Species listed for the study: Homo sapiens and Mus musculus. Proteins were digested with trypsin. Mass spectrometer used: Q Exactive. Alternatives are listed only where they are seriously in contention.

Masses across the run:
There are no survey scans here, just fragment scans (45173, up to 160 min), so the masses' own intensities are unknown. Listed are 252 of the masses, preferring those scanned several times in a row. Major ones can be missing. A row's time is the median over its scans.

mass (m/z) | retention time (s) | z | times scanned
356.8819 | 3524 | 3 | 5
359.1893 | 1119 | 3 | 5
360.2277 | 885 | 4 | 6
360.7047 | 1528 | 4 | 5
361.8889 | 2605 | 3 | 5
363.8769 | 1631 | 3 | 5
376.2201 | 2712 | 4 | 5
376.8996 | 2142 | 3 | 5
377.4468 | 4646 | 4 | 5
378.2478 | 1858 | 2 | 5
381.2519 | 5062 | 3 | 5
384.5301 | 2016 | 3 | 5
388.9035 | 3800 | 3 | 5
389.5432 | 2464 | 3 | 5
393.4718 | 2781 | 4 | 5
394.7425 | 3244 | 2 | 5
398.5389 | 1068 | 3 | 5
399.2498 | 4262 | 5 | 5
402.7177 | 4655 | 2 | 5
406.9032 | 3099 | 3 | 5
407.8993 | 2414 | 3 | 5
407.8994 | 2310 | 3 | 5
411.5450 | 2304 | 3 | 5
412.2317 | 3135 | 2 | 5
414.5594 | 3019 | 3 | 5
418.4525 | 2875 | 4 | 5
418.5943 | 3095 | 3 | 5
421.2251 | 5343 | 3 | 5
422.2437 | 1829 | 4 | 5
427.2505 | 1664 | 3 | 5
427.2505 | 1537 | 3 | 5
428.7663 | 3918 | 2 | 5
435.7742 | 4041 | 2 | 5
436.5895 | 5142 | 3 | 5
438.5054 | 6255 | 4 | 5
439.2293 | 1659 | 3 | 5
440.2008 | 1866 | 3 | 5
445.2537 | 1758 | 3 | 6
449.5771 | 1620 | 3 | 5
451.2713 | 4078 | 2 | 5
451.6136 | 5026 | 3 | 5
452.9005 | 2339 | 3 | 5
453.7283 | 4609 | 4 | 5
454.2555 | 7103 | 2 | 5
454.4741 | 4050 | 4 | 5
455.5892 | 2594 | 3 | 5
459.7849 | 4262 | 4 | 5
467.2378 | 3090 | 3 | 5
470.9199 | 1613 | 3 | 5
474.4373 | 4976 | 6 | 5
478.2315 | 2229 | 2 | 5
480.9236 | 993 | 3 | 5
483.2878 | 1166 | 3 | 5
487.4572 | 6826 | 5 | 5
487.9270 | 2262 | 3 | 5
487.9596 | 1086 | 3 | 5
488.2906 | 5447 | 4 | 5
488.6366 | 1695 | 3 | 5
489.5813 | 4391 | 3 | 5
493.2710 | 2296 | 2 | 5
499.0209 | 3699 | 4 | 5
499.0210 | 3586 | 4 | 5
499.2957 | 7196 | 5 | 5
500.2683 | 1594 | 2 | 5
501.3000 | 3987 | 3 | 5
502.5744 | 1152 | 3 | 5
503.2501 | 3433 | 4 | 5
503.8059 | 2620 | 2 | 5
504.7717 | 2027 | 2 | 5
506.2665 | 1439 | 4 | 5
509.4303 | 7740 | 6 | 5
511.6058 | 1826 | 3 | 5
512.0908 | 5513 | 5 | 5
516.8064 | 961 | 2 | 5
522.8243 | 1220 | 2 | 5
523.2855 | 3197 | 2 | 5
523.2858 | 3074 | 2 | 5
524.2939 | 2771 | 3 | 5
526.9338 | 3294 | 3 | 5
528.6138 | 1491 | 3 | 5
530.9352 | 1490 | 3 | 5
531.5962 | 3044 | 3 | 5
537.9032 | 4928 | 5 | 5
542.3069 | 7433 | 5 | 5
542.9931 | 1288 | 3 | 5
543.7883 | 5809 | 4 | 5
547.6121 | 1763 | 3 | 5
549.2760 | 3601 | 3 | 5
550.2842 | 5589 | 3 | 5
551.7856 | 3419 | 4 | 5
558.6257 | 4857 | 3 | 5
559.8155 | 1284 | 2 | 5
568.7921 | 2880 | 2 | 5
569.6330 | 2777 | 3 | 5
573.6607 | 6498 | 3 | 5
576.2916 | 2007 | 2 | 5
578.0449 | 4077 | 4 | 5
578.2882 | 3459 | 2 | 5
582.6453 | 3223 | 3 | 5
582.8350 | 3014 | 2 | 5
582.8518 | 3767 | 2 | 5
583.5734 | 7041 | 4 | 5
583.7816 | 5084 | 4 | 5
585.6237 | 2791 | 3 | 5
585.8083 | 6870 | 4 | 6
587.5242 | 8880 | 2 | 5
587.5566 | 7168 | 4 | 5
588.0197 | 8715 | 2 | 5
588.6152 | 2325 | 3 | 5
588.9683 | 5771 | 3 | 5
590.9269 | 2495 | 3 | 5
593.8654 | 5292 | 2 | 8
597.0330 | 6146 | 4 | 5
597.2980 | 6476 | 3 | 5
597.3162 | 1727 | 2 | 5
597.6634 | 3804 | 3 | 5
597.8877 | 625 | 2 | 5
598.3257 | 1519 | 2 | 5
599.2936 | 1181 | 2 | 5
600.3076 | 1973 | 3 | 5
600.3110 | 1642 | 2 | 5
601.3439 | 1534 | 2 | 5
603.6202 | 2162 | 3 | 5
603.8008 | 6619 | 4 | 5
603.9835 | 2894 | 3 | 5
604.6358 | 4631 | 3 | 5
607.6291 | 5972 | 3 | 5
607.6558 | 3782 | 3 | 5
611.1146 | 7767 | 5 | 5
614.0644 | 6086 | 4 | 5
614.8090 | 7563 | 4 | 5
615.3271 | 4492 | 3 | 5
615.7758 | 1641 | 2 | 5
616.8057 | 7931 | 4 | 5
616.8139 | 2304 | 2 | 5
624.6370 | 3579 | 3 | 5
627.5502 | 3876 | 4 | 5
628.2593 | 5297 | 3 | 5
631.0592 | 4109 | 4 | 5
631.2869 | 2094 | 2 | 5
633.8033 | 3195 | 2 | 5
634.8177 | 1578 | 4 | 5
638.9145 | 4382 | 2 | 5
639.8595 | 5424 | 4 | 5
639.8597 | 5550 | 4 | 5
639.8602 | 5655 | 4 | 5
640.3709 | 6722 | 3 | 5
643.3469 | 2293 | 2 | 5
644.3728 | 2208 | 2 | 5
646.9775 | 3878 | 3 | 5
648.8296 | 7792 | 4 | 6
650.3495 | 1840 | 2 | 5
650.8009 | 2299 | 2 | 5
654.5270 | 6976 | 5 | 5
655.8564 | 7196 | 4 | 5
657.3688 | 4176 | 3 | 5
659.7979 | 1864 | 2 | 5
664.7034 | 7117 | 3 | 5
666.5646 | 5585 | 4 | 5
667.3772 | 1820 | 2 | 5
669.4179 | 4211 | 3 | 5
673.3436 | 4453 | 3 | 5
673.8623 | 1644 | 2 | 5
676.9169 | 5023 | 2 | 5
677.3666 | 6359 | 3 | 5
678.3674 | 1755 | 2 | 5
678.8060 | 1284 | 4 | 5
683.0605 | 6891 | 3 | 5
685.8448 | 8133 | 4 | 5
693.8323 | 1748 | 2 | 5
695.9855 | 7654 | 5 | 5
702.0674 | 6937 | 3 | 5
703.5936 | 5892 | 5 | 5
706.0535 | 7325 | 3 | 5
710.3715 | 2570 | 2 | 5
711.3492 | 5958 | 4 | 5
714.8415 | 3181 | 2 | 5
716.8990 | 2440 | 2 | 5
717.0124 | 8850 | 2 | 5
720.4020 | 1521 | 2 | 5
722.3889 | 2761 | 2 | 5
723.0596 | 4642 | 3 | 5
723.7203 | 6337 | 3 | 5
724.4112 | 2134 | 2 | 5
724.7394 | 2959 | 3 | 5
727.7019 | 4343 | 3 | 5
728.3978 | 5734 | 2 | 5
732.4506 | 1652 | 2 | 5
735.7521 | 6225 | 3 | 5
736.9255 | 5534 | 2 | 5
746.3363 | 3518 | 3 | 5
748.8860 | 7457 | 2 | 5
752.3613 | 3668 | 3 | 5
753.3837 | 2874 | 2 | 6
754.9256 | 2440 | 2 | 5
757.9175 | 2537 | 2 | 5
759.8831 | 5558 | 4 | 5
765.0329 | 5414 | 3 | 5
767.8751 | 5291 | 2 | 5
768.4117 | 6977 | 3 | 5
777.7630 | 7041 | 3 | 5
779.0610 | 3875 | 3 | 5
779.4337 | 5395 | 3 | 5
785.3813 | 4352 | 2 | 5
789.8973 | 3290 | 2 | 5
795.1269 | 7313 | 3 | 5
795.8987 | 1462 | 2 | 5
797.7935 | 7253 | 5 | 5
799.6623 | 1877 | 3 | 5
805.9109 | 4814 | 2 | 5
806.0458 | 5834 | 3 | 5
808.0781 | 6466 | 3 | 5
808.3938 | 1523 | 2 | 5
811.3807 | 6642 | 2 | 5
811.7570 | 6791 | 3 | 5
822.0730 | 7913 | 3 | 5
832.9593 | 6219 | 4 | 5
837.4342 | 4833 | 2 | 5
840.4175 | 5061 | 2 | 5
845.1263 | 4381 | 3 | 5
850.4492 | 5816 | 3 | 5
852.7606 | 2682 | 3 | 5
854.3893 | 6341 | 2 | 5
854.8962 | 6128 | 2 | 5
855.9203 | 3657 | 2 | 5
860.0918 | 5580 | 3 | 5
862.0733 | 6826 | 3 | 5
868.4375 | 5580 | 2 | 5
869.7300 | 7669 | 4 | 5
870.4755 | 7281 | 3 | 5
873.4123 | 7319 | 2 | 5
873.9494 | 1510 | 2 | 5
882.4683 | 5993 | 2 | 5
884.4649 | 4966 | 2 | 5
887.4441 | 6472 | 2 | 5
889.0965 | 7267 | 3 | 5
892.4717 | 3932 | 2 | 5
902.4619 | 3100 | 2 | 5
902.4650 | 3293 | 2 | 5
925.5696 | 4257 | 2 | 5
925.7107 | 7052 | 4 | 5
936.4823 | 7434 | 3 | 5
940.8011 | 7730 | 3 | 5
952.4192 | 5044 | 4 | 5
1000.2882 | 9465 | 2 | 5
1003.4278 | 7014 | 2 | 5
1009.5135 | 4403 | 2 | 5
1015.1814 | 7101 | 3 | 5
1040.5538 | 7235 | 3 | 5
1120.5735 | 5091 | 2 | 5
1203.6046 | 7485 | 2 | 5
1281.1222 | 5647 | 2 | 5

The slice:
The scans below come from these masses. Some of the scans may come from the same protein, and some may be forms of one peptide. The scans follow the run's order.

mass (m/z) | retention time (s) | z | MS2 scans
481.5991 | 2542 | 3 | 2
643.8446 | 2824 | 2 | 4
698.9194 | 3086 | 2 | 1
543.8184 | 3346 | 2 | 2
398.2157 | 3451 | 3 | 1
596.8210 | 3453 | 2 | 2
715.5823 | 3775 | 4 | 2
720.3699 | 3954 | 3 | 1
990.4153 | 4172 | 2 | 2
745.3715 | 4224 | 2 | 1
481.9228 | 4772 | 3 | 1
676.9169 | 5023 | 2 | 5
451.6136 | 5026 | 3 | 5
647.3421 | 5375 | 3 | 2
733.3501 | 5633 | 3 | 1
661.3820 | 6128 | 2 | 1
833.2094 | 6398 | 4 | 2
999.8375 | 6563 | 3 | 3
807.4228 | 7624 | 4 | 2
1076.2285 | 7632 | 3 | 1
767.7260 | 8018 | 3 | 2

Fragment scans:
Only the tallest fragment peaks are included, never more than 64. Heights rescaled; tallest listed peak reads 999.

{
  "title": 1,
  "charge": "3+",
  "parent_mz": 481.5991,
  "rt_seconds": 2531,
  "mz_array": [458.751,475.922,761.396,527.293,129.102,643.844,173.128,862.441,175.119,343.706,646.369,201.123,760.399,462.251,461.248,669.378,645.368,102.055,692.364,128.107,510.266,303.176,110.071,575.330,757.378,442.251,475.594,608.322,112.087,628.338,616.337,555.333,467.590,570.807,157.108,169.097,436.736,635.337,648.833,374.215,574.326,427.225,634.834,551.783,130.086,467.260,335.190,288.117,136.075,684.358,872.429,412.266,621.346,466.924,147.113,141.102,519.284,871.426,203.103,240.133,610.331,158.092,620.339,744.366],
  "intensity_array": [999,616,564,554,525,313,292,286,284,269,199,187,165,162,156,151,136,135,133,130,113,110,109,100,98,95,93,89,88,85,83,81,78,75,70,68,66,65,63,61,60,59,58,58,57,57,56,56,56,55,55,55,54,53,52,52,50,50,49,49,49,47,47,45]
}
Assignments: 175.119 (y1); 303.176 (y2); 343.706 (y5^2); 458.751 (y7^2); 551.783 (y9^2); 608.322 (y10^2); 643.844 (y11^2); 412.266 (b4); 527.293 (b5); 628.338 (b6); 757.378 (b7); 871.426 (b8); 570.807 (b10^2); 634.834 (b11^2); 157.108 (y1-H2O); 158.092 (y1-NH3); 442.251 (y3-NH3); 555.333 (y4-NH3); 669.378 (y5-NH3); 335.190 (y5-NH3^2); 510.266 (b5-NH3); 610.331 (b6-H2O); 475.594 (precursor-H2O^3); 475.922 (precursor-NH3^3); 288.117 (internal ADT); 102.055 (imm E); 112.087 (imm R-NH3); 635.337 (b11^2+i); 872.429 (b8+i)
Top candidate: RALADTENLRQR
Probability: 99%
Source protein: GrpE protein homolog 1, mitochondrial (GRPEL1, Q9HAV7)

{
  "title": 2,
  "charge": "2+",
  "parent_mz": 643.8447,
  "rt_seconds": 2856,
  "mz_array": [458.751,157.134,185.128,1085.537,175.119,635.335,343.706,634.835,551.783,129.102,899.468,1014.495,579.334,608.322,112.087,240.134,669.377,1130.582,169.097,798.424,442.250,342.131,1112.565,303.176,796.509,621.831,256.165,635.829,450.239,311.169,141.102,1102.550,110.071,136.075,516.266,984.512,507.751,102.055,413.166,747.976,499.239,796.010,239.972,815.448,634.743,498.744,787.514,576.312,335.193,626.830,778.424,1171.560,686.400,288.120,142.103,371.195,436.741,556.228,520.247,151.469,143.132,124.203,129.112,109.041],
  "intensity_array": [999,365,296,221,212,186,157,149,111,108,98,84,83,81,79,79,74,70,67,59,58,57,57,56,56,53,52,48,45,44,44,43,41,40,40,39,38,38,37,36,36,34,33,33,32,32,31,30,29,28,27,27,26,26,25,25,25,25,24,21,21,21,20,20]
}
Relative to scan 1, the neutral mass is about 156.10 Da lighter. Recurring here: that scan's y1, y2, y5^2, y7^2, y9^2 and y10^2. Moved by the same mass: scan 1's b4 to 256.165 (b3 here), b5 to 371.195 (b4 here).
Assignments: 175.119 (y1); 303.176 (y2); 686.400 (y5); 343.706 (y5^2); 815.448 (y6); 458.751 (y7^2); 516.266 (y8^2); 1102.550 (y9); 551.783 (y9^2); 608.322 (y10^2); 185.128 (b2); 256.165 (b3); 371.195 (b4); 984.512 (b9); 1112.565 (b10); 442.250 (y3-NH3); 669.377 (y5-NH3); 335.193 (y5-NH3^2); 798.424 (y6-NH3); 899.468 (y7-NH3); 450.239 (y7-NH3^2); 1014.495 (y8-NH3); 507.751 (y8-NH3^2); 1085.537 (y9-NH3); 157.134 (a2); 634.835 (precursor-H2O^2); 635.335 (precursor-NH3^2); 288.120 (internal ADT); 102.055 (imm E); 112.087 (imm R-NH3); 129.112 (imm R)
Top candidate: ALADTENLRQR
Probability: 99%
Source protein: GrpE protein homolog 1, mitochondrial (GRPEL1, Q9HAV7)

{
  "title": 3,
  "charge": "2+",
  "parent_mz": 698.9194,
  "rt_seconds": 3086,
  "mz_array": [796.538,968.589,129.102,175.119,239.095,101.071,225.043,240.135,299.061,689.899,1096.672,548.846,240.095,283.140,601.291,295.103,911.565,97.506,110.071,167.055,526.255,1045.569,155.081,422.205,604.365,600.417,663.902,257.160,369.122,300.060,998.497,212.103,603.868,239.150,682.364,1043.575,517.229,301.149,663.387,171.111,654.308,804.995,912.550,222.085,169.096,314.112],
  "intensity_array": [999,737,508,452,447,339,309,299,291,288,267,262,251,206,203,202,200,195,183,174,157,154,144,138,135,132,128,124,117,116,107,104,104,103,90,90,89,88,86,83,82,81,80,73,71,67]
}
Assignments: 175.119 (y1); 600.417 (y5); 796.538 (y7); 911.565 (y8); 968.589 (y9); 1096.672 (y10); 548.846 (y10^2); 301.149 (b3); 601.291 (b6); 603.868 (y11-H2O^2); 604.365 (y11-NH3^2); 155.081 (b2-H2O); 283.140 (b3-H2O); 171.111 (internal VA); 257.160 (internal QK); 101.071 (imm Q)
Top candidate: ATQKGDPVAILKR
Probability: 99%
Source protein: Ribosome-binding protein 1 (RRBP1, Q9P2E9)

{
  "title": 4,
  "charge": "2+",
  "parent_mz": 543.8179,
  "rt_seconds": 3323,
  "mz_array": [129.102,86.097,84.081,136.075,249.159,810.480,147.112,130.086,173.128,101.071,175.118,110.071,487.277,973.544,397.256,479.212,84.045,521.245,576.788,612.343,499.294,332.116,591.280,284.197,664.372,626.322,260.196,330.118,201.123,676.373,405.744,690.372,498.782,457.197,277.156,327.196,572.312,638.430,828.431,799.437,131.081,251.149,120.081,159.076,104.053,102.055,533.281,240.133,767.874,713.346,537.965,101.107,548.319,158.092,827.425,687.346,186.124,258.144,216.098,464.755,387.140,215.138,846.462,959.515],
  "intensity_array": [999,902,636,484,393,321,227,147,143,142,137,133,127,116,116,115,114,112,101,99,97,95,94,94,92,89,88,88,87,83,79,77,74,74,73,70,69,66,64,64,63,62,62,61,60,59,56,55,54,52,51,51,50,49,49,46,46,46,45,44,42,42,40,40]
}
Assignments: 147.112 (y1); 260.196 (y2); 397.256 (y3); 638.430 (y5); 810.480 (y7); 405.744 (y7^2); 973.544 (y8); 487.277 (y8^2); 277.156 (b2); 690.372 (b6); 129.102 (y1-H2O); 130.086 (y1-NH3); 249.159 (a2); 251.149 (internal HL); 84.081 (imm K-NH3); 86.097 (imm L/I); 101.107 (imm K); 110.071 (imm H); 136.075 (imm Y)
Top candidate: LYGDLKHLK
Probability: 99%
Source protein: Succinate dehydrogenase [ubiquinone] flavoprotein subunit, mitochondrial (SDHA, P31040)

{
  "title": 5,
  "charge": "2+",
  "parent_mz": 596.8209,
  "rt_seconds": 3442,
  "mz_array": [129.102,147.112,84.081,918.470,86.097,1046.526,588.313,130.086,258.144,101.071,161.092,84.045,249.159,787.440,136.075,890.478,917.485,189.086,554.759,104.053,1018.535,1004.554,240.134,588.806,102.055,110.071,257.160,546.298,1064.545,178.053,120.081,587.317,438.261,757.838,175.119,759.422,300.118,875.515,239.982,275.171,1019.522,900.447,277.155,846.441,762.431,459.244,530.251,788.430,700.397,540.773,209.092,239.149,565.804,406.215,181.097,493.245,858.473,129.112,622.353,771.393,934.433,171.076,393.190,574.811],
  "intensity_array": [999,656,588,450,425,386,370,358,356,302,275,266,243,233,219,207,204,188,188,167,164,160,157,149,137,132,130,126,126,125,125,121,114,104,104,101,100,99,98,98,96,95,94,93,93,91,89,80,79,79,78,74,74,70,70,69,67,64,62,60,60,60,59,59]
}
Assignments: 147.112 (y1); 275.171 (y2); 406.215 (y3); 493.245 (y4); 762.431 (y6); 875.515 (y7); 438.261 (y7^2); 1004.554 (y8); 546.298 (y9^2); 189.086 (b2); 587.317 (b5); 700.397 (b6); 787.440 (b7); 918.470 (b8); 1046.526 (b9); 129.102 (y1-H2O); 130.086 (y1-NH3); 257.160 (y2-H2O); 258.144 (y2-NH3); 858.473 (y7-NH3); 171.076 (b2-H2O); 300.118 (b3-H2O); 900.447 (b8-H2O); 161.092 (a2); 890.478 (a8); 1018.535 (a9); 588.313 (precursor-NH3^2); 84.045 (imm E-H2O); 84.081 (imm K-NH3); 86.097 (imm L/I); 101.071 (imm Q); 102.055 (imm E); 104.053 (imm M)
Top candidate: TSELRLSMQK
Probability: 99%
Source protein: Succinate dehydrogenase [ubiquinone] flavoprotein subunit, mitochondrial (SDHA, P31040)

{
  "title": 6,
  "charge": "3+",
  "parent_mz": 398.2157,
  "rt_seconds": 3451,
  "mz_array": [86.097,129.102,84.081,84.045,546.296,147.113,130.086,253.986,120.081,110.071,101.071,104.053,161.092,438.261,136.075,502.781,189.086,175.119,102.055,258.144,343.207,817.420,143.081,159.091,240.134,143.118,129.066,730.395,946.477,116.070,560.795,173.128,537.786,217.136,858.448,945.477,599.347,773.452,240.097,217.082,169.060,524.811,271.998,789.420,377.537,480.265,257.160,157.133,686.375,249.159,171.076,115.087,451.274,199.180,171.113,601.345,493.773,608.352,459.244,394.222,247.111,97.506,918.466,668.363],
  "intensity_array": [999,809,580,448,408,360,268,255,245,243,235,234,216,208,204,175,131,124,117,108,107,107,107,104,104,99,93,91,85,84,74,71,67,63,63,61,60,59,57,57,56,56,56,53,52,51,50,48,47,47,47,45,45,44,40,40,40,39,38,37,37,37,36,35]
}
Same neutral mass as scan 5, at another charge and at about the same time. The peaks in common include scan 5's b2, b8, y1, y7^2 and y9^2.
Assignments: 147.113 (y1); 438.261 (y7^2); 502.781 (y8^2); 546.296 (y9^2); 189.086 (b2); 394.222 (b7^2); 918.466 (b8); 129.102 (y1-H2O); 130.086 (y1-NH3); 257.160 (y2-H2O); 258.144 (y2-NH3); 493.773 (y8-H2O^2); 537.786 (y9-NH3^2); 171.076 (b2-H2O); 161.092 (a2); 84.045 (imm E-H2O); 84.081 (imm K-NH3); 86.097 (imm L/I); 101.071 (imm Q); 102.055 (imm E); 104.053 (imm M)
Top candidate: TSELRLSMQK
Probability: 99%
Source protein: Succinate dehydrogenase [ubiquinone] flavoprotein subunit, mitochondrial (SDHA, P31040)

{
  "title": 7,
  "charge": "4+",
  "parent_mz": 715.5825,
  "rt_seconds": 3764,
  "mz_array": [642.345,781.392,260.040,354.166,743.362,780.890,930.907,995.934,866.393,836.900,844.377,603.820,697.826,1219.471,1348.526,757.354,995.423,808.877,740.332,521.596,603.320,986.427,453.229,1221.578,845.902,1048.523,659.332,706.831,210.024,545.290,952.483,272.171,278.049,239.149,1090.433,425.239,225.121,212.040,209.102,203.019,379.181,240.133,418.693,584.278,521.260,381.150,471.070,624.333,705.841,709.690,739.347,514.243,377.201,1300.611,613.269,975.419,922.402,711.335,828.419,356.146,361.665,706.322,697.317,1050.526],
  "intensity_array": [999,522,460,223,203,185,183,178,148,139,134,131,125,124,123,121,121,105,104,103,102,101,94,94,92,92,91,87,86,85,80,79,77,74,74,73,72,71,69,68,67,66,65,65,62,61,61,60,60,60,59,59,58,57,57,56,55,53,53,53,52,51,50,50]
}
Assignments: 377.201 (y3); 545.290 (y5); 642.345 (y6); 743.362 (y14^2); 808.877 (y15^2); 866.393 (y16^2); 930.907 (y17^2); 995.423 (y18^2); 757.354 (b7); 379.181 (b7^2); 624.333 (y6-H2O); 705.841 (y13-H2O^2); 922.402 (y17-NH3^2); 986.427 (y18-H2O^2); 239.149 (b2-H2O); 240.133 (b2-NH3); 739.347 (b7-H2O); 740.332 (b7-NH3); 613.269 (b11-H2O^2)
Top candidate: QKNSGQNLEEDMGQSEQKADPPATEK
Probability: 90%
Source protein: GrpE protein homolog 1, mitochondrial (GRPEL1, Q9HAV7)

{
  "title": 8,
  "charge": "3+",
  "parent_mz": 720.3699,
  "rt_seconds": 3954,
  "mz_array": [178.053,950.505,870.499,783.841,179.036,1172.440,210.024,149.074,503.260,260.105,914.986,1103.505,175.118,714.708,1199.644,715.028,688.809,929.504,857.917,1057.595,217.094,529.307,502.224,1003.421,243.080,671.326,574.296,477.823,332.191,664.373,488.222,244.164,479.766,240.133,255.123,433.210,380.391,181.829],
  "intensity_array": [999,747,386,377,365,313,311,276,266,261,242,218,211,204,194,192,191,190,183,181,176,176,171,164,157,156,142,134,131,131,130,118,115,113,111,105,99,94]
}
Assignments: 332.191 (y3); 929.504 (y8); 1057.595 (y9); 529.307 (y9^2); 914.986 (y15^2); 950.505 (y16^2); 260.105 (b2); 502.224 (b8^2); 857.917 (b14^2); 243.080 (b2-NH3); 671.326 (b11-H2O^2)
Top candidate: MQASYREHVKEVQQLQGK
Probability: 90%
Source protein: Ribosome-binding protein 1 (RRBP1, Q9P2E9)

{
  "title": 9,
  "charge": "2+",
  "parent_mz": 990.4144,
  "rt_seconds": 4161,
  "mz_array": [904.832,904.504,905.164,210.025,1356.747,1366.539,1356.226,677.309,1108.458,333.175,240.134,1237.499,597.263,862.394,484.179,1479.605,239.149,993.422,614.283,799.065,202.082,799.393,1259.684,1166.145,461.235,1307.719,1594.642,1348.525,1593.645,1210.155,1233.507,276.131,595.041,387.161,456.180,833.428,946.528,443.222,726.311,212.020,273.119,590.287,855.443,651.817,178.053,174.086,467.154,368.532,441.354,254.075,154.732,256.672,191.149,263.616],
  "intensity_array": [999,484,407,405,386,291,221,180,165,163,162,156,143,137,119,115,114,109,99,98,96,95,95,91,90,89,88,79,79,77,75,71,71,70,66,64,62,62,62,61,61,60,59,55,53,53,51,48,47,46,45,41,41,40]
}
Assignments: 333.175 (y3); 461.235 (y4); 590.287 (y5); 677.309 (y6); 862.394 (y8); 993.422 (y9); 1108.458 (y10); 1237.499 (y11); 1366.539 (y12); 1479.605 (y13); 1593.645 (y14); 202.082 (b2); 387.161 (b4); 614.283 (b6); 443.222 (y4-H2O); 1348.525 (y12-H2O); 484.179 (b5-NH3); 597.263 (b6-NH3); 726.311 (b7-NH3); 174.086 (a2); 273.119 (internal SGQ); 1594.642 (y14+i)
Top candidate: NSGQNLEEDMGQSEQKAD
Probability: 99%
Source protein: GrpE protein homolog 1, mitochondrial (GRPEL1, Q9HAV7)

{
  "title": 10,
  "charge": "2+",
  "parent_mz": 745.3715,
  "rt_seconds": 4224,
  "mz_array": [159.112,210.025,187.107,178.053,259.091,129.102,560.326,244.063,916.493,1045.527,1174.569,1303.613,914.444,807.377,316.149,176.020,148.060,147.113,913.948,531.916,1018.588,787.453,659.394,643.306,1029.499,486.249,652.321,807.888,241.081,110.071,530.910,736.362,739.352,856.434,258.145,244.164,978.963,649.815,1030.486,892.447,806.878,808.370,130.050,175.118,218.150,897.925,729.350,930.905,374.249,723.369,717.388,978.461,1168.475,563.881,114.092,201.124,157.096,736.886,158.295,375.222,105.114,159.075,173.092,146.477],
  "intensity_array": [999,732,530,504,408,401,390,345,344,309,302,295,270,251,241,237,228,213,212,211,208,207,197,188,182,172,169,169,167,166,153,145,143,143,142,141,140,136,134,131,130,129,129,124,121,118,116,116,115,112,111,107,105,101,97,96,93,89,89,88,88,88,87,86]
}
Assignments: 147.113 (y1); 218.150 (y2); 374.249 (y3); 560.326 (y4); 659.394 (y5); 787.453 (y6); 916.493 (y7); 1045.527 (y8); 1174.569 (y9); 1303.613 (y10); 652.321 (y10^2); 187.107 (b2); 316.149 (b3); 129.102 (y1-H2O); 201.124 (y2-NH3); 643.306 (y10-H2O^2); 159.112 (a2); 736.362 (precursor-H2O^2)
Top candidate: SVEEEEQVWRAK
Probability: 99%
Source protein: Ribosome-binding protein 1 (RRBP1, Q9P2E9)

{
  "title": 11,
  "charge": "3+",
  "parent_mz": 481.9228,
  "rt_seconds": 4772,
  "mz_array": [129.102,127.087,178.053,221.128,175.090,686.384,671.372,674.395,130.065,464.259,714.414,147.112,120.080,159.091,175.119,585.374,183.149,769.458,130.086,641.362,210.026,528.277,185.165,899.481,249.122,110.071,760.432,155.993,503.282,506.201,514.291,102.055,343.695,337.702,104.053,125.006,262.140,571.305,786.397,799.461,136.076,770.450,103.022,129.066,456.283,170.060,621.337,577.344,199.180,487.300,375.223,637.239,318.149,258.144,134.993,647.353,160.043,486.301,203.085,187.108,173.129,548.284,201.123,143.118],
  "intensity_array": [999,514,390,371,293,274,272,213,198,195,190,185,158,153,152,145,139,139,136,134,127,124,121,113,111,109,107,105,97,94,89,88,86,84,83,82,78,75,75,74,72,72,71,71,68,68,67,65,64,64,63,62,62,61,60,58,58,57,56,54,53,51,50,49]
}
Assignments: 147.112 (y1); 262.140 (y2); 503.282 (y4); 671.372 (y6); 786.397 (y7); 899.481 (y8); 514.291 (y9^2); 621.337 (y11^2); 203.085 (b2); 129.102 (y1-H2O); 130.086 (y1-NH3); 175.090 (a2); 104.053 (imm M)
Top candidate: AMDVKLDPALQDK
Probability: 99%
Source protein: Golgi apparatus protein 1 (GLG1, Q92896)

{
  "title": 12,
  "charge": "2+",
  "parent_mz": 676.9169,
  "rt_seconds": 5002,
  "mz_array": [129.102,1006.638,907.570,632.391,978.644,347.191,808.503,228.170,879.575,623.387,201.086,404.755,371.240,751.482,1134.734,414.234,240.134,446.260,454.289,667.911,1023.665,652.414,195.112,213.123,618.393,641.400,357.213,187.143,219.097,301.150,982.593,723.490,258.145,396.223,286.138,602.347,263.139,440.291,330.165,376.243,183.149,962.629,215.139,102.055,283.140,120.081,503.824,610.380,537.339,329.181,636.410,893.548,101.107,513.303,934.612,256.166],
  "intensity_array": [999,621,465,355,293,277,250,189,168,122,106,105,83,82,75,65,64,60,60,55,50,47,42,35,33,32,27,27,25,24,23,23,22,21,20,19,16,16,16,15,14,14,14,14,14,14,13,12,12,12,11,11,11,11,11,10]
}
Assignments: 219.097 (y2); 347.191 (y3); 446.260 (y4); 602.347 (y6); 982.593 (y10); 215.139 (b2); 371.240 (b3); 652.414 (b6); 751.482 (b7); 376.243 (b7^2); 808.503 (b8); 404.755 (b8^2); 907.570 (b9); 454.289 (b9^2); 1006.638 (b10); 503.824 (b10^2); 1134.734 (b11); 632.391 (b12^2); 201.086 (y2-H2O); 329.181 (y3-H2O); 330.165 (y3-NH3); 623.387 (b12-H2O^2); 187.143 (a2); 723.490 (a7); 879.575 (a9); 978.644 (a10); 667.911 (precursor-H2O^2); 228.170 (internal VK); 240.134 (internal KE-H2O); 256.166 (internal VGV); 258.145 (internal KE); 357.213 (internal VKE); 537.339 (internal PALVGV); 101.107 (imm K); 102.055 (imm E)
Top candidate: TLRPALVGVVKEA
Probability: 99%
Source protein: GrpE protein homolog 1, mitochondrial (GRPEL1, Q9HAV7)

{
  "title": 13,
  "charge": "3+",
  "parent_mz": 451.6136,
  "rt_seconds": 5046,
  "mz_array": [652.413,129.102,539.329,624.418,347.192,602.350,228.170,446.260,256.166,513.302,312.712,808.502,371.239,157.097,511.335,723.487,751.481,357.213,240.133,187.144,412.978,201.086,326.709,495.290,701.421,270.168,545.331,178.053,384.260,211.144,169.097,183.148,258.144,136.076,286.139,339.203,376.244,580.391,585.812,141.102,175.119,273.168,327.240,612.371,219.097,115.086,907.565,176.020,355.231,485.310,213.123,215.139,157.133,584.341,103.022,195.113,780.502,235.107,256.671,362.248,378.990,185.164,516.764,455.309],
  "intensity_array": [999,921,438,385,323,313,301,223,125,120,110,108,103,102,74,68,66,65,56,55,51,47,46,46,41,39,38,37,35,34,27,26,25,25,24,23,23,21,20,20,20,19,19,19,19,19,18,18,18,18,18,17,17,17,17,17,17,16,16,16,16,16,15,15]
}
Same neutral mass as scan 12, at another charge. Shared peaks include that scan's b7, b7^2, b8, b9, y2, y3, y4 and y6.
Assignments: 219.097 (y2); 347.192 (y3); 446.260 (y4); 545.331 (y5); 273.168 (y5^2); 602.350 (y6); 701.421 (y7); 215.139 (b2); 371.239 (b3); 539.329 (b5); 270.168 (b5^2); 652.413 (b6); 326.709 (b6^2); 751.481 (b7); 376.244 (b7^2); 808.502 (b8); 907.565 (b9); 201.086 (y2-H2O); 584.341 (y6-H2O); 187.144 (a2); 511.335 (a5); 624.418 (a6); 723.487 (a7); 780.502 (a8); 129.102 (internal VG-CO); 141.102 (internal PA-CO); 157.097 (internal VG); 169.097 (internal PA); 228.170 (internal VK); 240.133 (internal KE-H2O); 256.166 (internal VGV); 258.144 (internal KE); 327.240 (internal VVK); 339.203 (internal VKE-H2O); 355.231 (internal VGVV); 357.213 (internal VKE); 384.260 (internal GVVK)
Top candidate: TLRPALVGVVKEA
Probability: 99%
Source protein: GrpE protein homolog 1, mitochondrial (GRPEL1, Q9HAV7)

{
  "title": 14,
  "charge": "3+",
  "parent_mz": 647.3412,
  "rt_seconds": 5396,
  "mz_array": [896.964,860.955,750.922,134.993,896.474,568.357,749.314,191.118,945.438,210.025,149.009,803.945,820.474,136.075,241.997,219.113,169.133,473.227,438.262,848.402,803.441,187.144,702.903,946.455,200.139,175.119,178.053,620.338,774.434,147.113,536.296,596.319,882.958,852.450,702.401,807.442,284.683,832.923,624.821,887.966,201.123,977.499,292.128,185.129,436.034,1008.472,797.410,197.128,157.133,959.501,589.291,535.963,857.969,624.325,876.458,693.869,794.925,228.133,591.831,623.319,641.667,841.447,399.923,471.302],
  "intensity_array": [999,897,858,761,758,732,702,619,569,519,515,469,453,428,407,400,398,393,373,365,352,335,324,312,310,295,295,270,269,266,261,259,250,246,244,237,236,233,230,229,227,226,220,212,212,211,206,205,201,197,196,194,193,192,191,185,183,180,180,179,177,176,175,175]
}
Assignments: 147.113 (y1); 438.262 (y7^2); 803.441 (y14^2); 535.963 (y14^3); 860.955 (y15^2); 896.474 (y16^2); 219.113 (b2); 589.291 (b11^2); 832.923 (b15^2); 896.964 (b16^2); 794.925 (y14-NH3^2); 852.450 (y15-NH3^2); 191.118 (a2); 536.296 (y14^3+i); 803.945 (y14^2+i)
Top candidate: FADGSIRTSELRLSMQK selected as M+1
Probability: 90%
Source protein: Succinate dehydrogenase [ubiquinone] flavoprotein subunit, mitochondrial (SDHA, P31040)

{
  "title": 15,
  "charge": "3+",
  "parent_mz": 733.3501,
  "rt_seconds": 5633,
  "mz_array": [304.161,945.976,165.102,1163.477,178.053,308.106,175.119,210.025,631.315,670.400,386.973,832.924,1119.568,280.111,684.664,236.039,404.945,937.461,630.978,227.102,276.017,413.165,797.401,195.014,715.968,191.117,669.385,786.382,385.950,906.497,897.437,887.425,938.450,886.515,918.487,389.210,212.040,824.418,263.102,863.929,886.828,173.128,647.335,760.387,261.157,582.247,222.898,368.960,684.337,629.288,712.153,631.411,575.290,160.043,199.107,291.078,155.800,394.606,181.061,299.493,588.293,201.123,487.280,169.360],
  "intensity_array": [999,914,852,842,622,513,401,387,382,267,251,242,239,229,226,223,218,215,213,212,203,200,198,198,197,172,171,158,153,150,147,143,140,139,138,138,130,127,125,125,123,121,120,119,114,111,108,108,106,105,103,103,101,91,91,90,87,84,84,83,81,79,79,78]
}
Assignments: 261.157 (y2); 389.210 (y3); 918.487 (y7); 797.401 (y13^2); 832.924 (y14^2); 897.437 (y15^2); 945.976 (y16^2); 308.106 (b2); 824.418 (y14-NH3^2); 937.461 (y16-NH3^2); 280.111 (a2); 413.165 (internal PEAD)
Top candidate: FC(cam)PEADSKTMLQC(cam)LKQNK
Probability: 90%
Source protein: Golgi apparatus protein 1 (GLG1, Q92896)

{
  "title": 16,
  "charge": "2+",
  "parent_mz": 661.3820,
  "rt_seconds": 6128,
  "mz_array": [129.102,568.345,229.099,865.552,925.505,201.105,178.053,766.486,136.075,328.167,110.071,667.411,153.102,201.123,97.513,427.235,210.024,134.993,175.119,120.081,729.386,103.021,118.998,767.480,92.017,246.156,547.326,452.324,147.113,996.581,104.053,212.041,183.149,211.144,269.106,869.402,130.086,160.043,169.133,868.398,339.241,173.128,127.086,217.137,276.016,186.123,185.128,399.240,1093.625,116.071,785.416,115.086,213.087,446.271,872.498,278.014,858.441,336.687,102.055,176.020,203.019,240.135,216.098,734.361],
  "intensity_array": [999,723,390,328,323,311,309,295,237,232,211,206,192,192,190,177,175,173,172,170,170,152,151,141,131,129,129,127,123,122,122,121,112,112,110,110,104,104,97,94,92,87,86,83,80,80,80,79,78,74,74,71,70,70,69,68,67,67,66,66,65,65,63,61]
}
Assignments: 147.113 (y1); 568.345 (y6); 667.411 (y7); 766.486 (y8); 865.552 (y9); 996.581 (y10); 1093.625 (y11); 547.326 (y11^2); 129.102 (y1-H2O); 130.086 (y1-NH3); 102.055 (a1); 201.123 (a2); 328.167 (internal VPM); 427.235 (internal VPMV); 104.053 (imm M)
Top candidate: EVPMVVVPPVGAK
Probability: 99%
Source protein: Ribosome-binding protein 1 (RRBP1, Q9P2E9)

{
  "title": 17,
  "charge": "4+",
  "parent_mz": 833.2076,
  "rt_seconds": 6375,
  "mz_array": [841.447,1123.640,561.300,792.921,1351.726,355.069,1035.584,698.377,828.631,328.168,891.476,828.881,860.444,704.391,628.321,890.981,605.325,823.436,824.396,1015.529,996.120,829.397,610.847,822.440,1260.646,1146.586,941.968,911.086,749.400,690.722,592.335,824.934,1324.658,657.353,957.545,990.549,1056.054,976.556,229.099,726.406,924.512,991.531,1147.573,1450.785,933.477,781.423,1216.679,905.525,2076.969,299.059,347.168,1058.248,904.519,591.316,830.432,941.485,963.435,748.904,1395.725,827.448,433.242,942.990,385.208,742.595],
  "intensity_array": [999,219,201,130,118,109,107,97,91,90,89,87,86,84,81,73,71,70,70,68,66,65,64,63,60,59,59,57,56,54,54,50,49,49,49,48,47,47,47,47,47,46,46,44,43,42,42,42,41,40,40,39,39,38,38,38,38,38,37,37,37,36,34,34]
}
Assignments: 433.242 (y4); 591.316 (y6); 860.444 (y9); 1260.646 (y13); 792.921 (y17^2); 841.447 (y18^2); 561.300 (y18^3); 890.981 (y19^2); 1123.640 (b11); 610.847 (b12^2); 1351.726 (b13); 1450.785 (b14); 1035.584 (b21^2); 229.099 (internal PM); 328.168 (internal VPM); 891.476 (y19^2+i)
Top candidate: AAILETAPKEVPMVVVPPVGAKGNTPATGTTQGK
Probability: 90%
Source protein: Ribosome-binding protein 1 (RRBP1, Q9P2E9)

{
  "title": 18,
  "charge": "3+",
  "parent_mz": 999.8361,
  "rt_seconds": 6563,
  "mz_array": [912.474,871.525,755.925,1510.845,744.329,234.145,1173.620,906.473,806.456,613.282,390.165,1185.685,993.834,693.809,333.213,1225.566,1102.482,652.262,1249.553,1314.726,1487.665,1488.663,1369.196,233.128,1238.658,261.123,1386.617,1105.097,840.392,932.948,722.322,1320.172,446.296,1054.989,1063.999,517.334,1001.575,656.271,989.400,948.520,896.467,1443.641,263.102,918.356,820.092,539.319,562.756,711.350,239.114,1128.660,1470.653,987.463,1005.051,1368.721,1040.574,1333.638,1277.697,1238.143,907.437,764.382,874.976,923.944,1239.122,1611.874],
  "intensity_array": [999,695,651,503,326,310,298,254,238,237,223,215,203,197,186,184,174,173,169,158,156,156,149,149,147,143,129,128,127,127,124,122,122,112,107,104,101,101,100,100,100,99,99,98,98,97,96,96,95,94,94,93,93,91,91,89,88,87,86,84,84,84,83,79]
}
Assignments: 234.145 (y2); 333.213 (y3); 446.296 (y4); 517.334 (y5); 871.525 (y9); 1128.660 (y11); 1185.685 (y12); 1314.726 (y13); 1510.845 (y15); 755.925 (y15^2); 1611.874 (y16); 806.456 (y16^2); 874.976 (y17^2); 948.520 (y18^2); 1005.051 (y19^2); 1040.574 (y20^2); 1105.097 (y21^2); 1173.620 (y22^2); 1238.143 (y23^2); 912.474 (y25^3); 263.102 (b2); 652.262 (b5); 918.356 (b7); 989.400 (b8); 1102.482 (b9); 1249.553 (b10); 1386.617 (b11); 693.809 (b11^2); 1487.665 (b12); 744.329 (b12^2); 1063.999 (b18^2); 1054.989 (b18-H2O^2); 993.834 (precursor-H2O^3); 233.128 (internal PY-CO); 239.114 (internal HT); 261.123 (internal PY); 390.165 (internal PYE); 539.319 (internal PGTVAL); 656.271 (internal PYEHE); 1488.663 (b12+i)
Top candidate: FDPYEHEALFHTPVEGKEPGTVALVSK
Probability: 99%
Source protein: GrpE protein homolog 1, mitochondrial (GRPEL1, Q9HAV7)

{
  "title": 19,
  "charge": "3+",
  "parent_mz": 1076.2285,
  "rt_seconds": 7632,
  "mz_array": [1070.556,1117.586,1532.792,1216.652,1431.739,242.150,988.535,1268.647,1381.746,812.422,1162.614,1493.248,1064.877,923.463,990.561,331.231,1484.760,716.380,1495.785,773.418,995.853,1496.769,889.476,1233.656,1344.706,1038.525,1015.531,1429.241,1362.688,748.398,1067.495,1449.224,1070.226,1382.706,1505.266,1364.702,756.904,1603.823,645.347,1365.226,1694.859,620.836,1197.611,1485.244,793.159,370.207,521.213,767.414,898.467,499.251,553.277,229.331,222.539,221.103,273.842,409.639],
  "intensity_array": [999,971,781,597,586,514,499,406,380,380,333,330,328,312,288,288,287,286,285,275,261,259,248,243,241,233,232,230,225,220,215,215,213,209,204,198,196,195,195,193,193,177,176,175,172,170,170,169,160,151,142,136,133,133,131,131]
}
Assignments: 331.231 (y3); 645.347 (y6); 773.418 (y7); 988.535 (y9); 1117.586 (y10); 1216.652 (y11); 1344.706 (y12); 1431.739 (y13); 716.380 (y13^2); 1532.792 (y14); 1603.823 (y15); 923.463 (y17^2); 1015.531 (y19^2); 1364.702 (y25^2); 1429.241 (y26^2); 1493.248 (y27^2); 1038.525 (y28^3); 242.150 (b2); 370.207 (b3); 499.251 (b4); 1197.611 (b10); 1268.647 (b11); 1381.746 (b12); 1495.785 (b13); 748.398 (b13^2); 812.422 (b14^2); 1694.859 (b15); 898.467 (b16^2); 1505.266 (b27^2); 1484.760 (y27-NH3^2); 889.476 (b16-H2O^2); 1496.769 (b27-NH3^2); 1070.226 (precursor-H2O^3); 1070.556 (precursor-NH3^3)
Top candidate: LQQENSILRDALNQATSQVESKQNAELAK
Probability: 99%
Source protein: Ribosome-binding protein 1 (RRBP1, Q9P2E9)

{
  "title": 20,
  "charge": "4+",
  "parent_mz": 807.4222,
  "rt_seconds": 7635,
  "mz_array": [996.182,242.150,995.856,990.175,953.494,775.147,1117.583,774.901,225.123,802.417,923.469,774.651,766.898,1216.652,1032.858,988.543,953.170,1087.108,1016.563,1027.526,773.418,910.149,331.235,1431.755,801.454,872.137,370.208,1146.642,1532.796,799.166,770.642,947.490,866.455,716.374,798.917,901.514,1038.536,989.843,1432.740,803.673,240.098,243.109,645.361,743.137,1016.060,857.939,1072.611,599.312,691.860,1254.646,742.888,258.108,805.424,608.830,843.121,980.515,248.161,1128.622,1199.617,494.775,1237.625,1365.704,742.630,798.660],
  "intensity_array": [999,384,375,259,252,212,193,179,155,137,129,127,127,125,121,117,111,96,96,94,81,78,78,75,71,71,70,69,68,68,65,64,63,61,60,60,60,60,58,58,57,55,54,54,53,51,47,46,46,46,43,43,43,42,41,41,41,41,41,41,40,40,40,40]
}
Same neutral mass as scan 19, in a different charge state and at about the same time. Recurring here: scan 19's y9, y10, y11, y13, y13^2, y14, y17^2 and y28^3.
Assignments: 331.235 (y3); 645.361 (y6); 773.418 (y7); 901.514 (y8); 988.543 (y9); 494.775 (y9^2); 1117.583 (y10); 1216.652 (y11); 608.830 (y11^2); 1431.755 (y13); 716.374 (y13^2); 1532.796 (y14); 766.898 (y14^2); 802.417 (y15^2); 866.455 (y16^2); 923.469 (y17^2); 805.424 (y22^3); 843.121 (y23^3); 872.137 (y24^3); 910.149 (y25^3); 953.170 (y26^3); 995.856 (y27^3); 1038.536 (y28^3); 242.150 (b2); 370.208 (b3); 599.312 (b10^2); 1027.526 (b28^3); 1199.617 (y11-NH3); 857.939 (y16-NH3^2); 225.123 (b2-NH3); 240.098 (internal QE-H2O); 243.109 (internal NQ); 258.108 (internal QE); 996.182 (y27^3+i)
Top candidate: LQQENSILRDALNQATSQVESKQNAELAK
Probability: 99%
Source protein: Ribosome-binding protein 1 (RRBP1, Q9P2E9)

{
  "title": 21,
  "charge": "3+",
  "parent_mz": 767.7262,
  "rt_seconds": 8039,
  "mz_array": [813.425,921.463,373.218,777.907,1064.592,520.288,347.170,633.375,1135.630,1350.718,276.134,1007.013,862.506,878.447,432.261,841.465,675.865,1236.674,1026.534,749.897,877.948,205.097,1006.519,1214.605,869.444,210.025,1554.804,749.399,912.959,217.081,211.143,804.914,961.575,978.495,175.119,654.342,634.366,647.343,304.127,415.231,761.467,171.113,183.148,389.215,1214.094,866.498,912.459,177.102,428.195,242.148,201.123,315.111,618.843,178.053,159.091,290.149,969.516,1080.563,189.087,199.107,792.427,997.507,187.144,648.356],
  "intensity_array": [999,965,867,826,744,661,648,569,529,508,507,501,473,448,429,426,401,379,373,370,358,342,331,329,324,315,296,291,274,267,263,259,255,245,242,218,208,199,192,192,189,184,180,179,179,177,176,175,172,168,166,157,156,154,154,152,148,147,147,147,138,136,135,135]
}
Assignments: 175.119 (y1); 373.218 (y3); 520.288 (y4); 633.375 (y5); 761.467 (y6); 862.506 (y7); 961.575 (y8); 1064.592 (y9); 1135.630 (y10); 1236.674 (y11); 618.843 (y11^2); 1350.718 (y12); 675.865 (y12^2); 749.399 (y13^2); 1554.804 (y14); 777.907 (y14^2); 813.425 (y15^2); 877.948 (y16^2); 921.463 (y17^2); 1006.519 (y19^2); 290.149 (b3); 347.170 (b4); 804.914 (y15-NH3^2); 869.444 (y16-NH3^2); 912.459 (y17-H2O^2); 912.959 (y17-NH3^2); 997.507 (y19-H2O^2); 171.113 (internal GL); 177.102 (internal FG-CO); 189.087 (internal SE-CO); 199.107 (internal PT); 201.123 (internal LS); 205.097 (internal FG); 217.081 (internal SE); 276.134 (internal AFG); 389.215 (internal AFGL); 749.897 (y13^2+i); 878.447 (y16^2+i); 1007.013 (y19^2+i)
Top candidate: AAFGLSEAGFNTACVTKLFPTR
Probability: 99%
Source protein: Succinate dehydrogenase [ubiquinone] flavoprotein subunit, mitochondrial (SDHA, P31040)

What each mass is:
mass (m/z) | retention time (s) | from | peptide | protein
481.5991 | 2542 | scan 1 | RALADTENLRQR | GRPEL1
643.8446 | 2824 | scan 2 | ALADTENLRQR | GRPEL1
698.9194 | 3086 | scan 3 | ATQKGDPVAILKR | RRBP1
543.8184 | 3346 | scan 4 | LYGDLKHLK | SDHA
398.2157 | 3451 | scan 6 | TSELRLSMQK | SDHA
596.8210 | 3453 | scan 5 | TSELRLSMQK | SDHA
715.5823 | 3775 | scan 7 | QKNSGQNLEEDMGQSEQKADPPATEK | GRPEL1
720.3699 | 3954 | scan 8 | MQASYREHVKEVQQLQGK | RRBP1
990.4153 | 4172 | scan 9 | NSGQNLEEDMGQSEQKAD | GRPEL1
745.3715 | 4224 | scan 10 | SVEEEEQVWRAK | RRBP1
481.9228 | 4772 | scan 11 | AMDVKLDPALQDK | GLG1
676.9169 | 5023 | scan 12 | TLRPALVGVVKEA | GRPEL1
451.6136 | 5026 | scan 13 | TLRPALVGVVKEA | GRPEL1
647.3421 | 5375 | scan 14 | FADGSIRTSELRLSMQK selected as M+1 | SDHA
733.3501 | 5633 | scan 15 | FC(cam)PEADSKTMLQC(cam)LKQNK | GLG1
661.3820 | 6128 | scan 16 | EVPMVVVPPVGAK | RRBP1
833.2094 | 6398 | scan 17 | AAILETAPKEVPMVVVPPVGAKGNTPATGTTQGK | RRBP1
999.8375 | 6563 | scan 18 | FDPYEHEALFHTPVEGKEPGTVALVSK | GRPEL1
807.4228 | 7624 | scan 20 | LQQENSILRDALNQATSQVESKQNAELAK | RRBP1
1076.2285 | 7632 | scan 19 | LQQENSILRDALNQATSQVESKQNAELAK | RRBP1
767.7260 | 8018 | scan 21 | AAFGLSEAGFNTACVTKLFPTR | SDHA

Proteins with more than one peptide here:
- Scans 1, 2, 7, 9, 12, 13 and 18: 6 peptides of GrpE protein homolog 1, mitochondrial (GRPEL1, Q9HAV7). These scans cover residues 33-58, 80-91, 170-196 and 205-217 of its 217 residues.
- Scans 3, 8, 10, 16, 17, 19 and 20: 6 peptides of Ribosome-binding protein 1 (RRBP1, Q9P2E9). These scans cover residues 167-200, 688-700, 762-779, 798-826 and 1148-1159 of its 1410 residues.
- Scans 4, 5, 6, 14 and 21: 4 peptides of Succinate dehydrogenase [ubiquinone] flavoprotein subunit, mitochondrial (SDHA, P31040). These scans cover residues 76-97, 501-517 and 542-550 of its 664 residues.
- Scans 11 and 15: 2 peptides of Golgi apparatus protein 1 (GLG1, Q92896). These scans cover residues 626-638 and 891-908 of its 1179 residues.